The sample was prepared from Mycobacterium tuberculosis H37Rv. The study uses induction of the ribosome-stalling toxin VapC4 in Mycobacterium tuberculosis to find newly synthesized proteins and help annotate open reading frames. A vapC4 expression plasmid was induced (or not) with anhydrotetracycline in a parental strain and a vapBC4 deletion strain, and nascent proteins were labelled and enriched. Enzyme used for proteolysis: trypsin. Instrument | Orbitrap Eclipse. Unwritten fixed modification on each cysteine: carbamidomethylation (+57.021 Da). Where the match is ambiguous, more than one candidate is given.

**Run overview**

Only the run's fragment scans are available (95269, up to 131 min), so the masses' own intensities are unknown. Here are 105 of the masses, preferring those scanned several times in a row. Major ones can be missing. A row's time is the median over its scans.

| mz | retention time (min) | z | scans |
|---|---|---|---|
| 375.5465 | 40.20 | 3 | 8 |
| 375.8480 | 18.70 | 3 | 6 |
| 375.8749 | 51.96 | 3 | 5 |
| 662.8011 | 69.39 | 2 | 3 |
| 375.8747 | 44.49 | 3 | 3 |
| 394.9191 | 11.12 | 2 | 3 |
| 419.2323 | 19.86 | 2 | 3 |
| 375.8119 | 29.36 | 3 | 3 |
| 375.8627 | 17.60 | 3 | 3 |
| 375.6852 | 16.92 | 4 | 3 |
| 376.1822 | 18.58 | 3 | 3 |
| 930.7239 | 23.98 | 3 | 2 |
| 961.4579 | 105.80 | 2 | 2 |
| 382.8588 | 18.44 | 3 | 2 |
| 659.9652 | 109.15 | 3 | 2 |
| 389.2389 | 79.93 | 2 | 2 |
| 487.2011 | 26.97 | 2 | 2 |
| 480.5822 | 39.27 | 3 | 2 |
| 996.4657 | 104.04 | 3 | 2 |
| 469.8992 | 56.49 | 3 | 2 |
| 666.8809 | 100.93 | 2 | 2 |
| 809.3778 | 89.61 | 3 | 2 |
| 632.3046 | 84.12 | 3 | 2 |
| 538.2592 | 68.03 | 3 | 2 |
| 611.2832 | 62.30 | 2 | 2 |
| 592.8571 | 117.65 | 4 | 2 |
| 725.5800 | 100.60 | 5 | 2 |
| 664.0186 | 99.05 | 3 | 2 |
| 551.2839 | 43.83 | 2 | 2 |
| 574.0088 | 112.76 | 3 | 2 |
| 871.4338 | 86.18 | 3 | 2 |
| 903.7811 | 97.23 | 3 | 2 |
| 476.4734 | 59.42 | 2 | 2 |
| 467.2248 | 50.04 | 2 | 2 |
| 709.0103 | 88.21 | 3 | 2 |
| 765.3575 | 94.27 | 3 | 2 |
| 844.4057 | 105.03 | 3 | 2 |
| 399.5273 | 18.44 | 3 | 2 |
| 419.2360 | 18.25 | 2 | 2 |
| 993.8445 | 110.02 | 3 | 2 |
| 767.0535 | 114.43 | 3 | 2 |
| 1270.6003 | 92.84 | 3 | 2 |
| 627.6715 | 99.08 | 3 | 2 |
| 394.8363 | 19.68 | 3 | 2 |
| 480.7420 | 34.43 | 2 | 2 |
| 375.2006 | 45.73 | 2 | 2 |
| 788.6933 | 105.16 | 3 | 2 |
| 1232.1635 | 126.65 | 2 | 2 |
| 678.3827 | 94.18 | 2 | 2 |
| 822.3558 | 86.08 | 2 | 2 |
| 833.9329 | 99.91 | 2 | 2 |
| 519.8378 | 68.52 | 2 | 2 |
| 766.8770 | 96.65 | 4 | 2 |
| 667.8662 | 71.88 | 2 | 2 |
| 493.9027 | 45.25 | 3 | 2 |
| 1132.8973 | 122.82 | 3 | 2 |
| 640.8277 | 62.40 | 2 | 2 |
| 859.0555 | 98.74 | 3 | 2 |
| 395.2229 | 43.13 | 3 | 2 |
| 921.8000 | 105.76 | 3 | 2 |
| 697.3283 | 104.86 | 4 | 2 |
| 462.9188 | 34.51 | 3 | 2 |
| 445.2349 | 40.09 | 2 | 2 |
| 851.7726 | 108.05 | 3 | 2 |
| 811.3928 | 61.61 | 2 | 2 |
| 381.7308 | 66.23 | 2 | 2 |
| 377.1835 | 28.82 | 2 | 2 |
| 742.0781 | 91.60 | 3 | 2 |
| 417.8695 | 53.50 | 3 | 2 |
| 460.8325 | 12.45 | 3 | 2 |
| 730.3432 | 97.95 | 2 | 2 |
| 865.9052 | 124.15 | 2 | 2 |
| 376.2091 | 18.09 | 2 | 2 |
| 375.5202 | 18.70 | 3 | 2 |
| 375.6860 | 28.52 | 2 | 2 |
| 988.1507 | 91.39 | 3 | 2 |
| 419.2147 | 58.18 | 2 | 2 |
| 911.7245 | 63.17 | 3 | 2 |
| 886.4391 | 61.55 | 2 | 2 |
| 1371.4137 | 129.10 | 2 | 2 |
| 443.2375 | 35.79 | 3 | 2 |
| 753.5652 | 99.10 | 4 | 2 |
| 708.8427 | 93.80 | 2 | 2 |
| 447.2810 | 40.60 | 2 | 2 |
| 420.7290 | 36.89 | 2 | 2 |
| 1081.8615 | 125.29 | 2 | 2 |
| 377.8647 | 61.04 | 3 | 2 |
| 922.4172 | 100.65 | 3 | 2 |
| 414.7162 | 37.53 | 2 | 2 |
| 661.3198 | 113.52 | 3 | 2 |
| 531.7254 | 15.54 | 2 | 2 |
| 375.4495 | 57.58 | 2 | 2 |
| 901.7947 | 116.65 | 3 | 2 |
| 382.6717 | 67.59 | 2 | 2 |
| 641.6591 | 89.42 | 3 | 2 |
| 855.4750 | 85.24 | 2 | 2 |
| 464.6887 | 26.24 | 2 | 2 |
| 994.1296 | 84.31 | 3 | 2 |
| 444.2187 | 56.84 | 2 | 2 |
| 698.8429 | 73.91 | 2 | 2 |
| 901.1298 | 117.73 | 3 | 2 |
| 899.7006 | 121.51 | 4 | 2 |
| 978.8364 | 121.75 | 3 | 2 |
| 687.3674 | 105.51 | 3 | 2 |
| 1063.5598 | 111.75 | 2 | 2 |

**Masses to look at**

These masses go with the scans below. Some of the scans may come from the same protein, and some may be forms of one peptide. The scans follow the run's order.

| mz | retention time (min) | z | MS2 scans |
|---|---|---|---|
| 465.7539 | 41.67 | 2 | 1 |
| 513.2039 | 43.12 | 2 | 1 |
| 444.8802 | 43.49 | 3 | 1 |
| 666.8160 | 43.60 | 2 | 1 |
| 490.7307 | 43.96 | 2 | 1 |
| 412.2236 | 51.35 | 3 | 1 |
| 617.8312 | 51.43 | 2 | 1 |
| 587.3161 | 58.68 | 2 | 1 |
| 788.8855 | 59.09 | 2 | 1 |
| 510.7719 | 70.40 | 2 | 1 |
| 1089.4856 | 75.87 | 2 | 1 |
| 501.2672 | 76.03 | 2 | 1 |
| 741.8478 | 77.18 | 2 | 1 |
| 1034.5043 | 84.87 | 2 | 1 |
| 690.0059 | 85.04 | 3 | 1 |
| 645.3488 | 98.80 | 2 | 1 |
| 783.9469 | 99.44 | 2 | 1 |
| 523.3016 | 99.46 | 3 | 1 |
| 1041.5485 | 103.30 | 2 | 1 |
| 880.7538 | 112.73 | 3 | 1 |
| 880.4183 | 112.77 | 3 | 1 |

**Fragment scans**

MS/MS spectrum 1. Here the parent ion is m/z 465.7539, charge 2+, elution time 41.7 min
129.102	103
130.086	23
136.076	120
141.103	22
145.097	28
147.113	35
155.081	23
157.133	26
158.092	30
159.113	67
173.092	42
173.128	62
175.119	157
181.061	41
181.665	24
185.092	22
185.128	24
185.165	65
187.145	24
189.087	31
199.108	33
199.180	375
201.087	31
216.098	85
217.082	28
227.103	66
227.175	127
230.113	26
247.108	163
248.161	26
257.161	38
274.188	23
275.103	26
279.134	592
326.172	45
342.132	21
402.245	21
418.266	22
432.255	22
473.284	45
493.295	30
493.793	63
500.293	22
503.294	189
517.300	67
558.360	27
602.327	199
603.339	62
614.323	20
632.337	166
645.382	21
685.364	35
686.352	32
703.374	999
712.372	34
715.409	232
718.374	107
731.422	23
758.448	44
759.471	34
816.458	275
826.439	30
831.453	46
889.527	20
Possible sequences:
  SQIGGELAR (90%)
Ion assignments: 175.12 y1+, 602.33 y6+, 715.41 y7+, 216.10 b2+, 158.09 y1-NH3+, 826.44 y8-NH3+

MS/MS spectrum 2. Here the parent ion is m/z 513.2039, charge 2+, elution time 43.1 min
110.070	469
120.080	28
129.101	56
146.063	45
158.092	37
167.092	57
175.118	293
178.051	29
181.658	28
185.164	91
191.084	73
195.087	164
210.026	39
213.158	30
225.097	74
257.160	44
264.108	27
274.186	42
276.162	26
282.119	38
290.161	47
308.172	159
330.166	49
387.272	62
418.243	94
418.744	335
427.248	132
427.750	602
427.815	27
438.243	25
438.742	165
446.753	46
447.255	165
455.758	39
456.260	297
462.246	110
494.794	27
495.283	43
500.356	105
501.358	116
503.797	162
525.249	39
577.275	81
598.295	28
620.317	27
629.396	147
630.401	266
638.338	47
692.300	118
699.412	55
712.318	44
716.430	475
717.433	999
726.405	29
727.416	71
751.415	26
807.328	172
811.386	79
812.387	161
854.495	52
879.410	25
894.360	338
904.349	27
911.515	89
Possible sequences:
  MSDDDWTR (99%)
Ion assignments: 175.12 y1+, 462.25 y3+, 577.28 y4+, 692.30 y5+, 807.33 y6+, 894.36 y7+, 158.09 y1-NH3+, 191.08 a2+
Probably co-isolated: LGHSEIIVR, 2+, precursor 512.30. Ions: 274.19 y2+, 308.17 b3+, 387.27 y3+, 500.36 y4+, 629.40 y5+, 716.43 y6+

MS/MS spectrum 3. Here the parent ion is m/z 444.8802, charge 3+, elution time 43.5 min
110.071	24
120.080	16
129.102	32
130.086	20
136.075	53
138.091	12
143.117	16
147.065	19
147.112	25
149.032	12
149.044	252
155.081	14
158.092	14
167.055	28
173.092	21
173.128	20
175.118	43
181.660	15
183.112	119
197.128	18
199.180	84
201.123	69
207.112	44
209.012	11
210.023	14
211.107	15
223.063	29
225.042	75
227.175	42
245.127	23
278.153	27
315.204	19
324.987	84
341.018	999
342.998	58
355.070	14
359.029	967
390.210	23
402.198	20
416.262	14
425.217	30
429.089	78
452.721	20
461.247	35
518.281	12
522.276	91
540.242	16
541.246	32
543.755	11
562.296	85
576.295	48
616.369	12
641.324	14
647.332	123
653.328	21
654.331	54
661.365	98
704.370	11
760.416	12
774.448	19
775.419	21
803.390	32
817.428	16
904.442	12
Possible sequences:
  EVEATGSHPFMK (90%)
Ion assignments: 147.11 y1+, 278.15 y2+, 425.22 y3+, 522.28 y4+, 803.39 y7+, 402.20 y7++, 904.44 y8+, 452.72 y8++, 129.10 y1-H2O+, 130.09 y1-NH3+, 543.76 y10-H2O++, 211.11 b2-H2O+, 201.12 a2+, 110.07 imm(H), 120.08 imm(F)
Probably co-isolated: LLVTAGGTR, 2+, precursor 444.27. Ions: 175.12 y1+, 227.18 b2+, 390.21 y4+, 461.25 y5+, 562.30 y6+, 661.37 y7+, 774.45 y8+

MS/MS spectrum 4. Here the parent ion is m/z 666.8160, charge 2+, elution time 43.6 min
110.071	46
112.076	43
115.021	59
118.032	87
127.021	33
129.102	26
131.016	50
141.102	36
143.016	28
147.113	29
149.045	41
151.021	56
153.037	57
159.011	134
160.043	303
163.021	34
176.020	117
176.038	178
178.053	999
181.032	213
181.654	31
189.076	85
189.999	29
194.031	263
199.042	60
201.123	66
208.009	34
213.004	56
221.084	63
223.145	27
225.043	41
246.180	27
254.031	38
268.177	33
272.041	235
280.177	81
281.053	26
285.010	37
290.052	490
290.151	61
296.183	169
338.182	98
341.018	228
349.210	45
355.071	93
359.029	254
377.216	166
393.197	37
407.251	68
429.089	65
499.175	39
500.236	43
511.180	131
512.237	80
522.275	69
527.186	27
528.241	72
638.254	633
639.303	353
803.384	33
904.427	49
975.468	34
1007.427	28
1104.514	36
The same neutral mass as scan 3, at another charge and at about the same time. Shared peaks include scan 3's y1+, y4+, y7+ and y8+.
Possible sequences:
  EVEATGSHPFMK (90%)
Ion assignments: 147.11 y1+, 522.28 y4+, 803.38 y7+, 904.43 y8+, 975.47 y9+, 1104.51 y10+, 528.24 b10++, 129.10 y1-H2O+, 393.20 y7-H2O++, 512.24 b5-H2O+, 201.12 a2+, 110.07 imm(H)

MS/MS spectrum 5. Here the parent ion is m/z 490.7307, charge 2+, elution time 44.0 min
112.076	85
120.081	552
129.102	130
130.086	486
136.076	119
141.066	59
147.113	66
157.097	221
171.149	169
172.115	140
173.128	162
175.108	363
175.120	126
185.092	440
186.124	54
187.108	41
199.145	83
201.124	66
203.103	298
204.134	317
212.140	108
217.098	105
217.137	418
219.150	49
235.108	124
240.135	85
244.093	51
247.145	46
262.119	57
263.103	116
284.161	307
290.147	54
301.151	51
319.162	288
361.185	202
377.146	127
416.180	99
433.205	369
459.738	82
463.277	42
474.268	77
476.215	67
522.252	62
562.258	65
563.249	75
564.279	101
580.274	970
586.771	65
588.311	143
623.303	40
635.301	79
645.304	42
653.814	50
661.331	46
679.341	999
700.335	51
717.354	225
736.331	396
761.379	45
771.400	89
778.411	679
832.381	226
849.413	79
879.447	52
Possible sequences:
  MIGDGSCLK (90%)
Ion assignments: 147.11 y1+, 564.28 y5+, 736.33 y7+, 849.41 y8+, 129.10 y1-H2O+, 130.09 y1-NH3+, 832.38 y8-NH3+, 217.14 a2+
Probably co-isolated: FDENIADR, 2+, precursor 490.23. Ions: 175.12 y1+, 263.10 b2+, 290.15 y2+, 361.19 y3+, 474.27 y4+, 588.31 y5+, 717.35 y6+

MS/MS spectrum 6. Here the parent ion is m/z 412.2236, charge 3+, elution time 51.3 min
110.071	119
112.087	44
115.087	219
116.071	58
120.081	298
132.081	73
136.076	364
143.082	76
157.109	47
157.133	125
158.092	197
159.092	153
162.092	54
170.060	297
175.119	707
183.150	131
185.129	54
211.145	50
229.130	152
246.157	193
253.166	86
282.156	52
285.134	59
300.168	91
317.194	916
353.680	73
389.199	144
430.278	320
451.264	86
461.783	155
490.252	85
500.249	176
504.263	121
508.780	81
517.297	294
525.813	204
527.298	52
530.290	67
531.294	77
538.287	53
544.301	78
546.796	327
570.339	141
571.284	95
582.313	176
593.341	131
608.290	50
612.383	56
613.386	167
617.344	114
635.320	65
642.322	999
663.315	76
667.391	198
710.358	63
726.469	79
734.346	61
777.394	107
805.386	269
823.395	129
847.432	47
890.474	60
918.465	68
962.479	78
Possible sequences:
  AAIRDDYLAAR (99%)
Ion assignments: 175.12 y1+, 246.16 y2+, 317.19 y3+, 430.28 y4+, 593.34 y5+, 823.40 y7+, 490.25 y8++, 546.80 y9++, 582.31 y10++, 143.08 b2+, 527.30 b5+, 642.32 b6+, 805.39 b7+, 918.47 b8+, 157.11 y1-H2O+, 158.09 y1-NH3+, 229.13 y2-NH3+, 300.17 y3-NH3+, 962.48 y8-NH3+, 538.29 y9-NH3++, 115.09 a2+, 777.39 a7+, 890.47 a8+, 157.13 int. AI-CO, 185.13 int. AI, 500.25 int. IRDD, 112.09 imm(R-NH3), 136.08 imm(Y)

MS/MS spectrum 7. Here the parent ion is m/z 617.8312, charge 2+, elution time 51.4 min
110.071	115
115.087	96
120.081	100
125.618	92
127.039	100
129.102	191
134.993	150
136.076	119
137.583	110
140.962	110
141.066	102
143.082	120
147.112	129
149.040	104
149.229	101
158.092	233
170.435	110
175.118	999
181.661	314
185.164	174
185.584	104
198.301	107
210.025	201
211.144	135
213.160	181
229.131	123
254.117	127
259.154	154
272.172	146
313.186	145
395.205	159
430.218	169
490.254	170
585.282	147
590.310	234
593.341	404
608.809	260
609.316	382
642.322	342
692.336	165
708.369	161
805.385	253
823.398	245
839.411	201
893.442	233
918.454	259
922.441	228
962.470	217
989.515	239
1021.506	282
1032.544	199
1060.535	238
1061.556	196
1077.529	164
The same neutral mass as scan 6, at another charge and at about the same time. Recurring here: scan 6's b2+, b6+, b7+, b8+, y1+, y5+, y7+ and y8++.
Possible sequences:
  AAIRDDYLAAR (99%)
Ion assignments: 175.12 y1+, 593.34 y5+, 708.37 y6+, 823.40 y7+, 490.25 y8++, 143.08 b2+, 642.32 b6+, 805.39 b7+, 918.45 b8+, 989.52 b9+, 1060.54 b10+, 158.09 y1-NH3+, 229.13 y2-NH3+, 962.47 y8-NH3+, 115.09 a2+, 1032.54 a10+, 609.32 p-NH3++, 136.08 imm(Y)

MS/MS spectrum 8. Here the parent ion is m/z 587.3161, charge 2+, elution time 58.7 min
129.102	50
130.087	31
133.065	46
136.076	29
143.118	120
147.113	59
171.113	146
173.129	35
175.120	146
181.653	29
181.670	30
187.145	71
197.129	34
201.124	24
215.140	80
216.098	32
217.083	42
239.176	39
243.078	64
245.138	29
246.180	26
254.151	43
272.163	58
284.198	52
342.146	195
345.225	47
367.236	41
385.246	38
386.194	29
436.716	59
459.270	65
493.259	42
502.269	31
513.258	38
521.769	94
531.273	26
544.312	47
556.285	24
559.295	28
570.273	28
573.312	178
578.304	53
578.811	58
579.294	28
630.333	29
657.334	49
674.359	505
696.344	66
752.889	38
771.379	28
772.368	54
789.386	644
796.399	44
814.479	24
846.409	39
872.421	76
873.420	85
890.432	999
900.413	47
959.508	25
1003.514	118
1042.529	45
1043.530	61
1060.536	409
Possible sequences:
  LGLTDTNNGLR (99%)
Ion assignments: 175.12 y1+, 345.23 y3+, 459.27 y4+, 573.31 y5+, 674.36 y6+, 789.39 y7+, 890.43 y8+, 1003.51 y9+, 502.27 y9++, 1060.54 y10+, 171.11 b2+, 284.20 b3+, 385.25 b4+, 556.29 y5-NH3+, 657.33 y6-NH3+, 771.38 y7-H2O+, 772.37 y7-NH3+, 386.19 y7-H2O++, 872.42 y8-H2O+, 873.42 y8-NH3+, 436.72 y8-H2O++, 493.26 y9-H2O++, 1042.53 y10-H2O+, 521.77 y10-H2O++, 367.24 b4-H2O+, 143.12 a2+, 578.30 p-H2O++, 578.81 p-NH3++, 187.15 int. LT-CO, 197.13 int. LT-H2O, 215.14 int. LT, 216.10 int. TN, 217.08 int. TD, 254.15 int. GLT-H2O, 272.16 int. GLT

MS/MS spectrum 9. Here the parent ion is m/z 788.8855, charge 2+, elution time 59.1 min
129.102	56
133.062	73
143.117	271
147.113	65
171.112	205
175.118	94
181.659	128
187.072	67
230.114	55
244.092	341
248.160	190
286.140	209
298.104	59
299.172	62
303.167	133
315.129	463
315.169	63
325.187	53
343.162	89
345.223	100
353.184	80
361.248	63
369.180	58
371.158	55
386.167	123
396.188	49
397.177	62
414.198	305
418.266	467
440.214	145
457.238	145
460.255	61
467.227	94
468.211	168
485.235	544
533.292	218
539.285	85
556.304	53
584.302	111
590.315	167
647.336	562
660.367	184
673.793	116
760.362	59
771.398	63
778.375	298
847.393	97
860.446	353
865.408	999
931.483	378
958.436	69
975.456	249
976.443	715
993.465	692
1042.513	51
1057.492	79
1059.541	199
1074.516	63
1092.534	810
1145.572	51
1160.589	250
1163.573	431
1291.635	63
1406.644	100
Possible sequences: no confident match
Several fragments fit a peptide of similar m/z: GEAGTTQAAESLDAVR, 2+, precursor 788.38. Ions: 175.12 y1+, 187.07 b2+, 315.13 b4+, 345.22 y3+, 460.26 y4+, 660.37 y6+, 860.45 y8+, 931.48 y9+, 1059.54 y10+, 1160.59 y11+

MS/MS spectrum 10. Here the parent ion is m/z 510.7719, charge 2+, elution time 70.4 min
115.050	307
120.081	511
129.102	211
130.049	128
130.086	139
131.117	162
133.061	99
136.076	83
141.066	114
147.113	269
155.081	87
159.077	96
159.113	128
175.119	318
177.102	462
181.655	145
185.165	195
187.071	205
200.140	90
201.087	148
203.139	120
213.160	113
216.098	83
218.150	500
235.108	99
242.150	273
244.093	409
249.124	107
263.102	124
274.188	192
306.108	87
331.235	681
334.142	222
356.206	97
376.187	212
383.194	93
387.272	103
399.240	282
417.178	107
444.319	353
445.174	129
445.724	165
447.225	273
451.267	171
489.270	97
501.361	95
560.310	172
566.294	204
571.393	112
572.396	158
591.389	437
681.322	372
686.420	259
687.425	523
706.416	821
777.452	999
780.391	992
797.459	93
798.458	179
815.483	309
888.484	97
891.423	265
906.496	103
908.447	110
Possible sequences:
  GGEADFILAK (99%)
Ion assignments: 147.11 y1+, 218.15 y2+, 331.24 y3+, 444.32 y4+, 591.39 y5+, 706.42 y6+, 777.45 y7+, 906.50 y8+, 115.05 b2+, 244.09 b3+, 129.10 y1-H2O+, 130.09 y1-NH3+, 200.14 y2-H2O+, 888.48 y8-H2O+, 216.10 a3+, 334.14 int. ADF, 376.19 int. DFI, 447.23 int. ADFI, 489.27 int. DFIL, 120.08 imm(F)
Probably co-isolated: LQVDDYLR, 2+, precursor 511.27. Ions: 175.12 y1+, 242.15 b2+, 451.27 y3+, 566.29 y4+, 681.32 y5+, 780.39 y6+, 908.45 y7+

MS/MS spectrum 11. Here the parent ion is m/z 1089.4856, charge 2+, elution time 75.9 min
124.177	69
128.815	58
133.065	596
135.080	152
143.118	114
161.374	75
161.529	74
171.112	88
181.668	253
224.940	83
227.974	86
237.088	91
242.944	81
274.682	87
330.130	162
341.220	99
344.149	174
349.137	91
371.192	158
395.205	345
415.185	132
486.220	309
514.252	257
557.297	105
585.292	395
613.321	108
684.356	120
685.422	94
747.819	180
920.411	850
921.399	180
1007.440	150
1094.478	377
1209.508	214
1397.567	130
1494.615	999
Possible sequences:
  AVVDDLAPGMDSSPPSEDYGR (90%)
Ion assignments: 395.21 y3+, 920.41 y8+, 1007.44 y9+, 1094.48 y10+, 1209.51 y11+, 1397.57 y13+, 1494.62 y14+, 747.82 y14++, 171.11 b2+, 613.32 b6+, 684.36 b7+, 143.12 a2+, 330.13 int. VDD, 344.15 int. DDL, 415.19 int. DDLA

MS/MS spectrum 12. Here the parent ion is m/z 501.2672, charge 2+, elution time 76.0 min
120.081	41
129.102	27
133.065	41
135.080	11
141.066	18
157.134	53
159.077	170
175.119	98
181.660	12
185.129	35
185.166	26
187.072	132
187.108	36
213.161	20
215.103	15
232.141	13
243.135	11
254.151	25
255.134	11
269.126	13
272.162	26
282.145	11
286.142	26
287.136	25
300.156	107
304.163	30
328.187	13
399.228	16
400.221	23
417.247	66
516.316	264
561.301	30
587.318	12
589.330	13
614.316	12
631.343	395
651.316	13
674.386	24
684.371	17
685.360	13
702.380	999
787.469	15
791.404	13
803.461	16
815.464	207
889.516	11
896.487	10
Possible sequences:
  DAIADVLER (99%)
Ion assignments: 175.12 y1+, 304.16 y2+, 417.25 y3+, 516.32 y4+, 631.34 y5+, 702.38 y6+, 815.46 y7+, 187.07 b2+, 300.16 b3+, 287.14 y2-NH3+, 400.22 y3-NH3+, 614.32 y5-NH3+, 684.37 y6-H2O+, 685.36 y6-NH3+, 282.15 b3-H2O+, 159.08 a2+, 272.16 a3+, 157.13 int. AI-CO, 185.13 int. AI, 185.17 int. VL-CO, 187.11 int. DV-CO, 213.16 int. VL, 215.10 int. DV, 243.14 int. LE, 286.14 int. ADV, 328.19 int. DVL, 399.23 int. IADV

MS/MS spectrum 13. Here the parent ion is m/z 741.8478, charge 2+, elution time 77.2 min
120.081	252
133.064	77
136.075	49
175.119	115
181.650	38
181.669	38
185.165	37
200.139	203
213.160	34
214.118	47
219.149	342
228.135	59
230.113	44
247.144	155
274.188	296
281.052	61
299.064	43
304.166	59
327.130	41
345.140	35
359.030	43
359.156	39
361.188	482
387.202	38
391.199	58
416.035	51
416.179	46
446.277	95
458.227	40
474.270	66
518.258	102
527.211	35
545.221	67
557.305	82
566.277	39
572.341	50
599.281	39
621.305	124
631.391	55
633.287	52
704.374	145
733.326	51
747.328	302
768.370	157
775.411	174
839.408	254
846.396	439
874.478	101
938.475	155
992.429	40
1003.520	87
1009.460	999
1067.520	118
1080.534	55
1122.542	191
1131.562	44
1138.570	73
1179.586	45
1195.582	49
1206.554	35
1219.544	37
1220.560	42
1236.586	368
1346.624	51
Possible sequences:
  ADTGAEVAFGELM(ox)R (99%)
Ion assignments: 175.12 y1+, 621.31 y5+, 768.37 y6+, 839.41 y7+, 938.48 y8+, 1067.52 y9+, 1195.58 y11+, 345.14 b4+, 416.18 b5+, 545.22 b6+, 557.31 y5-CH4SO+, 704.37 y6-CH4SO+, 775.41 y7-CH4SO+, 874.48 y8-CH4SO+, 1003.52 y9-CH4SO+, 327.13 b4-H2O+, 527.21 b6-H2O+, 230.11 int. TGA, 359.16 int. TGAE, 120.08 imm(F)
Probably co-isolated: FVNIYVNDEDVR, 2+, precursor 741.87. Ions: 247.14 b2+, 274.19 y2+, 361.19 b3+, 474.27 b4+, 518.26 y4+, 633.29 y5+, 747.33 y6+, 846.40 y7+, 1009.46 y8+, 1122.54 y9+, 1236.59 y10+

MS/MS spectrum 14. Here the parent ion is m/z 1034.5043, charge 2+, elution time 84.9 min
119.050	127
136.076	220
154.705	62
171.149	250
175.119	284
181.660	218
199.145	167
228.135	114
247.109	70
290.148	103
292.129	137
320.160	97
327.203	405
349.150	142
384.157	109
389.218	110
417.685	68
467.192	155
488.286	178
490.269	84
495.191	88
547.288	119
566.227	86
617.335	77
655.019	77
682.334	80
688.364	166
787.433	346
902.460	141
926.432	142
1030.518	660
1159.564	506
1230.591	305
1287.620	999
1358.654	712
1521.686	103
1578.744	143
Possible sequences:
  VVQYGYAGAEGADVAEVVDR (99%)
Ion assignments: 175.12 y1+, 290.15 y2+, 389.22 y3+, 488.29 y4+, 617.34 y5+, 688.36 y6+, 787.43 y7+, 902.46 y8+, 1030.52 y10+, 1159.56 y11+, 1230.59 y12+, 1287.62 y13+, 1358.65 y14+, 1578.74 y16+, 199.15 b2+, 327.20 b3+, 490.27 b4+, 547.29 b5+, 926.43 y18-H2O++, 171.15 a2+, 228.14 int. VQ, 292.13 int. QY, 349.15 int. QYG, 384.16 int. YGY, 136.08 imm(Y)

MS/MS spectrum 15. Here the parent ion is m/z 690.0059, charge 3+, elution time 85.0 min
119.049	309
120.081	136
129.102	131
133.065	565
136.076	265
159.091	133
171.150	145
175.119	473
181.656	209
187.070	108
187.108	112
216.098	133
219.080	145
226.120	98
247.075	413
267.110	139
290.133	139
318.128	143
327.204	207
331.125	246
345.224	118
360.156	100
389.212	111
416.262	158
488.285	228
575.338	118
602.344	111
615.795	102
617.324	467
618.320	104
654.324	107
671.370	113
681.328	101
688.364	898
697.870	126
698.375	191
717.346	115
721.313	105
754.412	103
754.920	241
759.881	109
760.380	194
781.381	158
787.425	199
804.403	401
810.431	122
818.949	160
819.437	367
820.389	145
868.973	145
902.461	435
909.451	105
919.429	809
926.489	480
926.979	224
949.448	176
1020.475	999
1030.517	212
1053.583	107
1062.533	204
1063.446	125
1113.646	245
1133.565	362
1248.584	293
The same neutral mass as scan 14, in a different charge state and at about the same time. Recurring here: that scan's y1+, y3+, y4+, y5+, y6+, y7+, y8+ and y10+.
Possible sequences:
  VVQYGYAGAEGADVAEVVDR (99%)
Ion assignments: 175.12 y1+, 389.21 y3+, 488.29 y4+, 617.32 y5+, 688.36 y6+, 787.43 y7+, 902.46 y8+, 1030.52 y10+, 615.80 y12++, 327.20 b3+, 781.38 b7+, 909.45 b9+, 820.39 b8-H2O+, 1020.48 b10-H2O+, 171.15 a2+, 136.08 imm(Y)
Probably co-isolated: MDLTDDSWAAVR, 2+, precursor 690.32. Ions: 247.08 b2+, 345.22 y3+, 360.16 b3+, 416.26 y4+, 602.34 y5+, 804.40 y7+, 919.43 y8+, 1133.57 y10+, 1248.58 y11+

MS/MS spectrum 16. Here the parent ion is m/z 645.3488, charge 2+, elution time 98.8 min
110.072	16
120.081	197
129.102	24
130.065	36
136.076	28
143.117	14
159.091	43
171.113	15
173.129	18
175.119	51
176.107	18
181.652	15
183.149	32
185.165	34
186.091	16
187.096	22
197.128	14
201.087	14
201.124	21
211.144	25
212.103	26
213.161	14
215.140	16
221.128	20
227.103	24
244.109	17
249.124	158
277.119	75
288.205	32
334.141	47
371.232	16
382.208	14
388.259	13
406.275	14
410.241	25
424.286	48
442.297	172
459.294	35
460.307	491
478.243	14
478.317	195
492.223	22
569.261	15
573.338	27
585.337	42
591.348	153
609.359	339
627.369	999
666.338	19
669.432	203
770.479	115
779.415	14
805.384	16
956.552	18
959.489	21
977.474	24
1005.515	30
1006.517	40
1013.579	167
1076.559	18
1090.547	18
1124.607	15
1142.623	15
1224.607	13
Possible sequences:
  FEGWTPLAQLK (99%)
Ion assignments: 388.26 y3+, 459.29 y4+, 669.43 y6+, 770.48 y7+, 956.55 y8+, 1013.58 y9+, 1142.62 y10+, 277.12 b2+, 334.14 b3+, 129.10 y1-H2O+, 371.23 y3-NH3+, 1124.61 y10-H2O+, 249.12 a2+, 410.24 int. PLAQ, 120.08 imm(F), 159.09 imm(W)

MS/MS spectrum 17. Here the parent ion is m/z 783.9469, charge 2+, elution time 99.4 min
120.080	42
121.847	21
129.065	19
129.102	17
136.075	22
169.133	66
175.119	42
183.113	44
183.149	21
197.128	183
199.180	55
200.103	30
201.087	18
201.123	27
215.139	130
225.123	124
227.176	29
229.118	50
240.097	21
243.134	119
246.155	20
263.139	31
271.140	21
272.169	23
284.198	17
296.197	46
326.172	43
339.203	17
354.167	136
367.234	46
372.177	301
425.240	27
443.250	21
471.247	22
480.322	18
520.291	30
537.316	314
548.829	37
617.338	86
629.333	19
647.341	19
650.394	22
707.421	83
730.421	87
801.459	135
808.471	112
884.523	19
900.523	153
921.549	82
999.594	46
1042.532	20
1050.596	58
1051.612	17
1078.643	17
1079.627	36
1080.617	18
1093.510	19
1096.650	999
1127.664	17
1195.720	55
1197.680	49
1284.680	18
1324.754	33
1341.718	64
Possible sequences:
  ELEVPVVAISQLNR (99%)
Ion assignments: 175.12 y1+, 617.34 y5+, 730.42 y6+, 801.46 y7+, 900.52 y8+, 999.59 y9+, 1096.65 y10+, 548.83 y10++, 1195.72 y11+, 1324.75 y12+, 243.13 b2+, 372.18 b3+, 471.25 b4+, 1078.64 y10-H2O+, 1079.63 y10-NH3+, 225.12 b2-H2O+, 354.17 b3-H2O+, 215.14 a2+, 443.25 a4+, 169.13 int. VP-CO, 183.11 int. IS-H2O, 197.13 int. VP, 201.12 int. IS, 229.12 int. EV, 296.20 int. VPV, 326.17 int. EVP, 367.23 int. PVVA, 425.24 int. EVPV, 480.32 int. PVVAI
Probably co-isolated: LLGSFELTGIPPAPR, 2+, precursor 784.45. Ions: 227.18 b2+, 284.20 b3+, 537.32 y5+, 647.34 b6+, 707.42 y7+, 808.47 y8+, 921.55 y9+, 1050.60 y10+, 1341.72 y13+

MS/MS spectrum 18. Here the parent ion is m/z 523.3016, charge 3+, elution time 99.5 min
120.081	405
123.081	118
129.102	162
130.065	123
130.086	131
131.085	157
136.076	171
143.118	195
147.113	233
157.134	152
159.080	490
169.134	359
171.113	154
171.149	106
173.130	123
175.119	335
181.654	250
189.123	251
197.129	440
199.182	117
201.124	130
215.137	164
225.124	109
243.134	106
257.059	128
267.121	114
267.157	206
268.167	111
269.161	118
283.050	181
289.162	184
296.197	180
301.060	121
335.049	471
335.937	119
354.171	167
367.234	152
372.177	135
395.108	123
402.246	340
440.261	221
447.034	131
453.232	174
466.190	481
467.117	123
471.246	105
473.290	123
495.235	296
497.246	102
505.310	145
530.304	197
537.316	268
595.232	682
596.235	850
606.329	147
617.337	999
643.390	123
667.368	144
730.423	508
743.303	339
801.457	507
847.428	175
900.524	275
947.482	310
Possible sequences:
  ELEVPVVAISQLNR via the M+1 peak (99%)
Ion assignments: 175.12 y1+, 289.16 y2+, 402.25 y3+, 530.30 y4+, 617.34 y5+, 730.42 y6+, 801.46 y7+, 900.52 y8+, 243.13 b2+, 372.18 b3+, 471.25 b4+, 667.37 b6+, 225.12 b2-H2O+, 354.17 b3-H2O+, 453.23 b4-H2O+, 215.14 a2+, 296.20 int. VPV, 367.23 int. PVVA

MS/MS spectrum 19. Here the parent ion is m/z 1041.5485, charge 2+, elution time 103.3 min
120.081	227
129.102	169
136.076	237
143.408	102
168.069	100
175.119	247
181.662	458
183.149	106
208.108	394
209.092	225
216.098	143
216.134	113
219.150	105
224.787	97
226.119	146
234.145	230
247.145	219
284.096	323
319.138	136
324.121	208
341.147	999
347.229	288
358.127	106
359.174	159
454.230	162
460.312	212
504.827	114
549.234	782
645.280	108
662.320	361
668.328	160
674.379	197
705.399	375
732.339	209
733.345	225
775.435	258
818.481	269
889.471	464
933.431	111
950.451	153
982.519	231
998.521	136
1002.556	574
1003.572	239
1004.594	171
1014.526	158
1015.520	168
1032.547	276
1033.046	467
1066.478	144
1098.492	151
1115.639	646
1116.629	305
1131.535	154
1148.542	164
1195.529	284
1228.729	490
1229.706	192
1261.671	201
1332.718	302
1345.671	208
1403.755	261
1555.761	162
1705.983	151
Possible sequences:
  QPPQDLAAEQSVLGGMLLSK (99%)
Ion assignments: 234.15 y2+, 347.23 y3+, 460.31 y4+, 705.40 y7+, 818.48 y8+, 1004.59 y10+, 1261.67 y12+, 1332.72 y13+, 1403.76 y14+, 226.12 b2+, 950.45 b9+, 129.10 y1-H2O+, 216.13 y2-H2O+, 208.11 b2-H2O+, 209.09 b2-NH3+, 549.23 b5-NH3+, 662.32 b6-NH3+, 733.35 b7-NH3+, 933.43 b9-NH3+, 1032.55 p-H2O++, 1033.05 p-NH3++, 341.15 int. PQD, 359.17 int. LGGM, 454.23 int. PQDL
Probably co-isolated: NTYGTGNFLLLNTGETIVR, 2+, precursor 1042.05. Ions: 175.12 y1+, 216.10 b2+, 674.38 y6+, 775.44 y7+, 889.47 y8+, 1002.56 y9+, 1115.64 y10+, 1228.73 y11+

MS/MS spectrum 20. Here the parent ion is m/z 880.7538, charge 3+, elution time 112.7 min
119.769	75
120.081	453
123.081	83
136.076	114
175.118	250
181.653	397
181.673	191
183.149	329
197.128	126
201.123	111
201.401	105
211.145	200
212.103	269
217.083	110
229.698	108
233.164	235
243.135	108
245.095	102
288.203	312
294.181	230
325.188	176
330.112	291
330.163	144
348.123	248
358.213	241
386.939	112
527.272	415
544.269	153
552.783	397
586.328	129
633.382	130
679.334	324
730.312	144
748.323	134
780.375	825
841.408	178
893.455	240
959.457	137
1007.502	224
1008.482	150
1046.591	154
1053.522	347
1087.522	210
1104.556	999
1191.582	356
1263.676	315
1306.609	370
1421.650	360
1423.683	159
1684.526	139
Possible sequences:
  MSEISEAPLFIDDSPNLTMMEIR via the M+1 peak (99%)
Ion assignments: 175.12 y1+, 288.20 y2+, 679.33 y5+, 780.38 y6+, 893.46 y7+, 1007.50 y8+, 1104.56 y9+, 552.78 y9++, 1191.58 y10+, 1306.61 y11+, 1421.65 y12+, 841.41 y14++, 348.12 b3+, 748.32 b7+, 544.27 y9-NH3++, 330.11 b3-H2O+, 730.31 b7-H2O+, 1087.52 b10-H2O+, 183.15 int. PL-CO, 201.12 int. IS, 211.15 int. PL, 212.10 int. PN, 217.08 int. SE, 243.14 int. EI, 325.19 int. PNL, 358.21 int. PLF, 586.33 int. PLFID, 120.08 imm(F)

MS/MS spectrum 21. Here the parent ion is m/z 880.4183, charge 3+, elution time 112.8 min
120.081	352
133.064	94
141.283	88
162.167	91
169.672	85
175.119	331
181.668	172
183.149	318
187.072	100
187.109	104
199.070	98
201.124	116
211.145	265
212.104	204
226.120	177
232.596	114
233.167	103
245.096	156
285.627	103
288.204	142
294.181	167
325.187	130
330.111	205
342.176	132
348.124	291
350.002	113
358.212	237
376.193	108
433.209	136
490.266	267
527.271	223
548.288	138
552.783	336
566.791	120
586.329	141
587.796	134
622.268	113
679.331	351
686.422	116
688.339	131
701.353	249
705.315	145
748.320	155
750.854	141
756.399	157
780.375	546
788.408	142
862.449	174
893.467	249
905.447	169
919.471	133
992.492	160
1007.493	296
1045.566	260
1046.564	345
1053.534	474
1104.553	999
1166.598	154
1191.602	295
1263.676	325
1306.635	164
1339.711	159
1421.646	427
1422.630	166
Possible sequences:
  MSEISEAPLFIDDSPNLTMMEIR (99%)
Ion assignments: 175.12 y1+, 288.20 y2+, 548.29 y4+, 679.33 y5+, 780.38 y6+, 893.47 y7+, 1007.49 y8+, 1104.55 y9+, 552.78 y9++, 1191.60 y10+, 1306.64 y11+, 1421.65 y12+, 348.12 b3+, 748.32 b7+, 330.11 b3-H2O+, 325.19 int. PNL, 358.21 int. PLF, 586.33 int. PLFID, 701.35 int. PLFIDD, 120.08 imm(F)

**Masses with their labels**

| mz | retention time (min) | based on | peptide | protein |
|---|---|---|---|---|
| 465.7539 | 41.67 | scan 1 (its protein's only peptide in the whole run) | SQIGGELAR | Rv2073c (or a close relative) (rests on one peptide) |
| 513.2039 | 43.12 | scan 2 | MSDDDWTR | dnaB |
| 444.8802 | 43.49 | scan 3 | EVEATGSHPFMK | dnaB |
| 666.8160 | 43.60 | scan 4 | EVEATGSHPFMK | dnaB |
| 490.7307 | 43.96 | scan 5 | MIGDGSCLK | dnaB |
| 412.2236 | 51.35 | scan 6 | AAIRDDYLAAR | dnaB |
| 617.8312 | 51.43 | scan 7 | AAIRDDYLAAR | dnaB |
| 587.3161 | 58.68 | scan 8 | LGLTDTNNGLR | Possible transferase (Possibly glycosyltransferase) (O06376) |
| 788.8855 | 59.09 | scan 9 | unknown | - |
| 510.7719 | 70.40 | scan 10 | GGEADFILAK | dnaB |
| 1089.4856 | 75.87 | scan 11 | AVVDDLAPGMDSSPPSEDYGR | dnaB |
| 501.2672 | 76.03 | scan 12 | DAIADVLER | dnaB |
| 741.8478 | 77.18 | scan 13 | ADTGAEVAFGELM(ox)R | dnaB |
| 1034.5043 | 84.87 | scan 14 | VVQYGYAGAEGADVAEVVDR | dnaB |
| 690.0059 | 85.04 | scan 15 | VVQYGYAGAEGADVAEVVDR | dnaB |
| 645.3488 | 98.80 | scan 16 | FEGWTPLAQLK | dnaB |
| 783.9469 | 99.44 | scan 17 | ELEVPVVAISQLNR | dnaB |
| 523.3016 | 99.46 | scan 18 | ELEVPVVAISQLNR via the M+1 peak | dnaB |
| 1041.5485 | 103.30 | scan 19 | QPPQDLAAEQSVLGGMLLSK | dnaB |
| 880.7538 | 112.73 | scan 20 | MSEISEAPLFIDDSPNLTMMEIR via the M+1 peak | dnaB |
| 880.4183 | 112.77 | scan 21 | MSEISEAPLFIDDSPNLTMMEIR | dnaB |

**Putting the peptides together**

- Scans 2, 3, 4, 5, 6, 7, 10, 11, 12, 13, 14, 15, 16, 17, 18, 19, 20 and 21: 13 peptides of Replicative DNA helicase DnaB (dnaB, P9WMR3). These scans cover residues 2-51, 139-158, 284-291, 296-318, 367-380, 410-423, 465-487, 518-526, 553-563 and 840-849 of its 874 residues.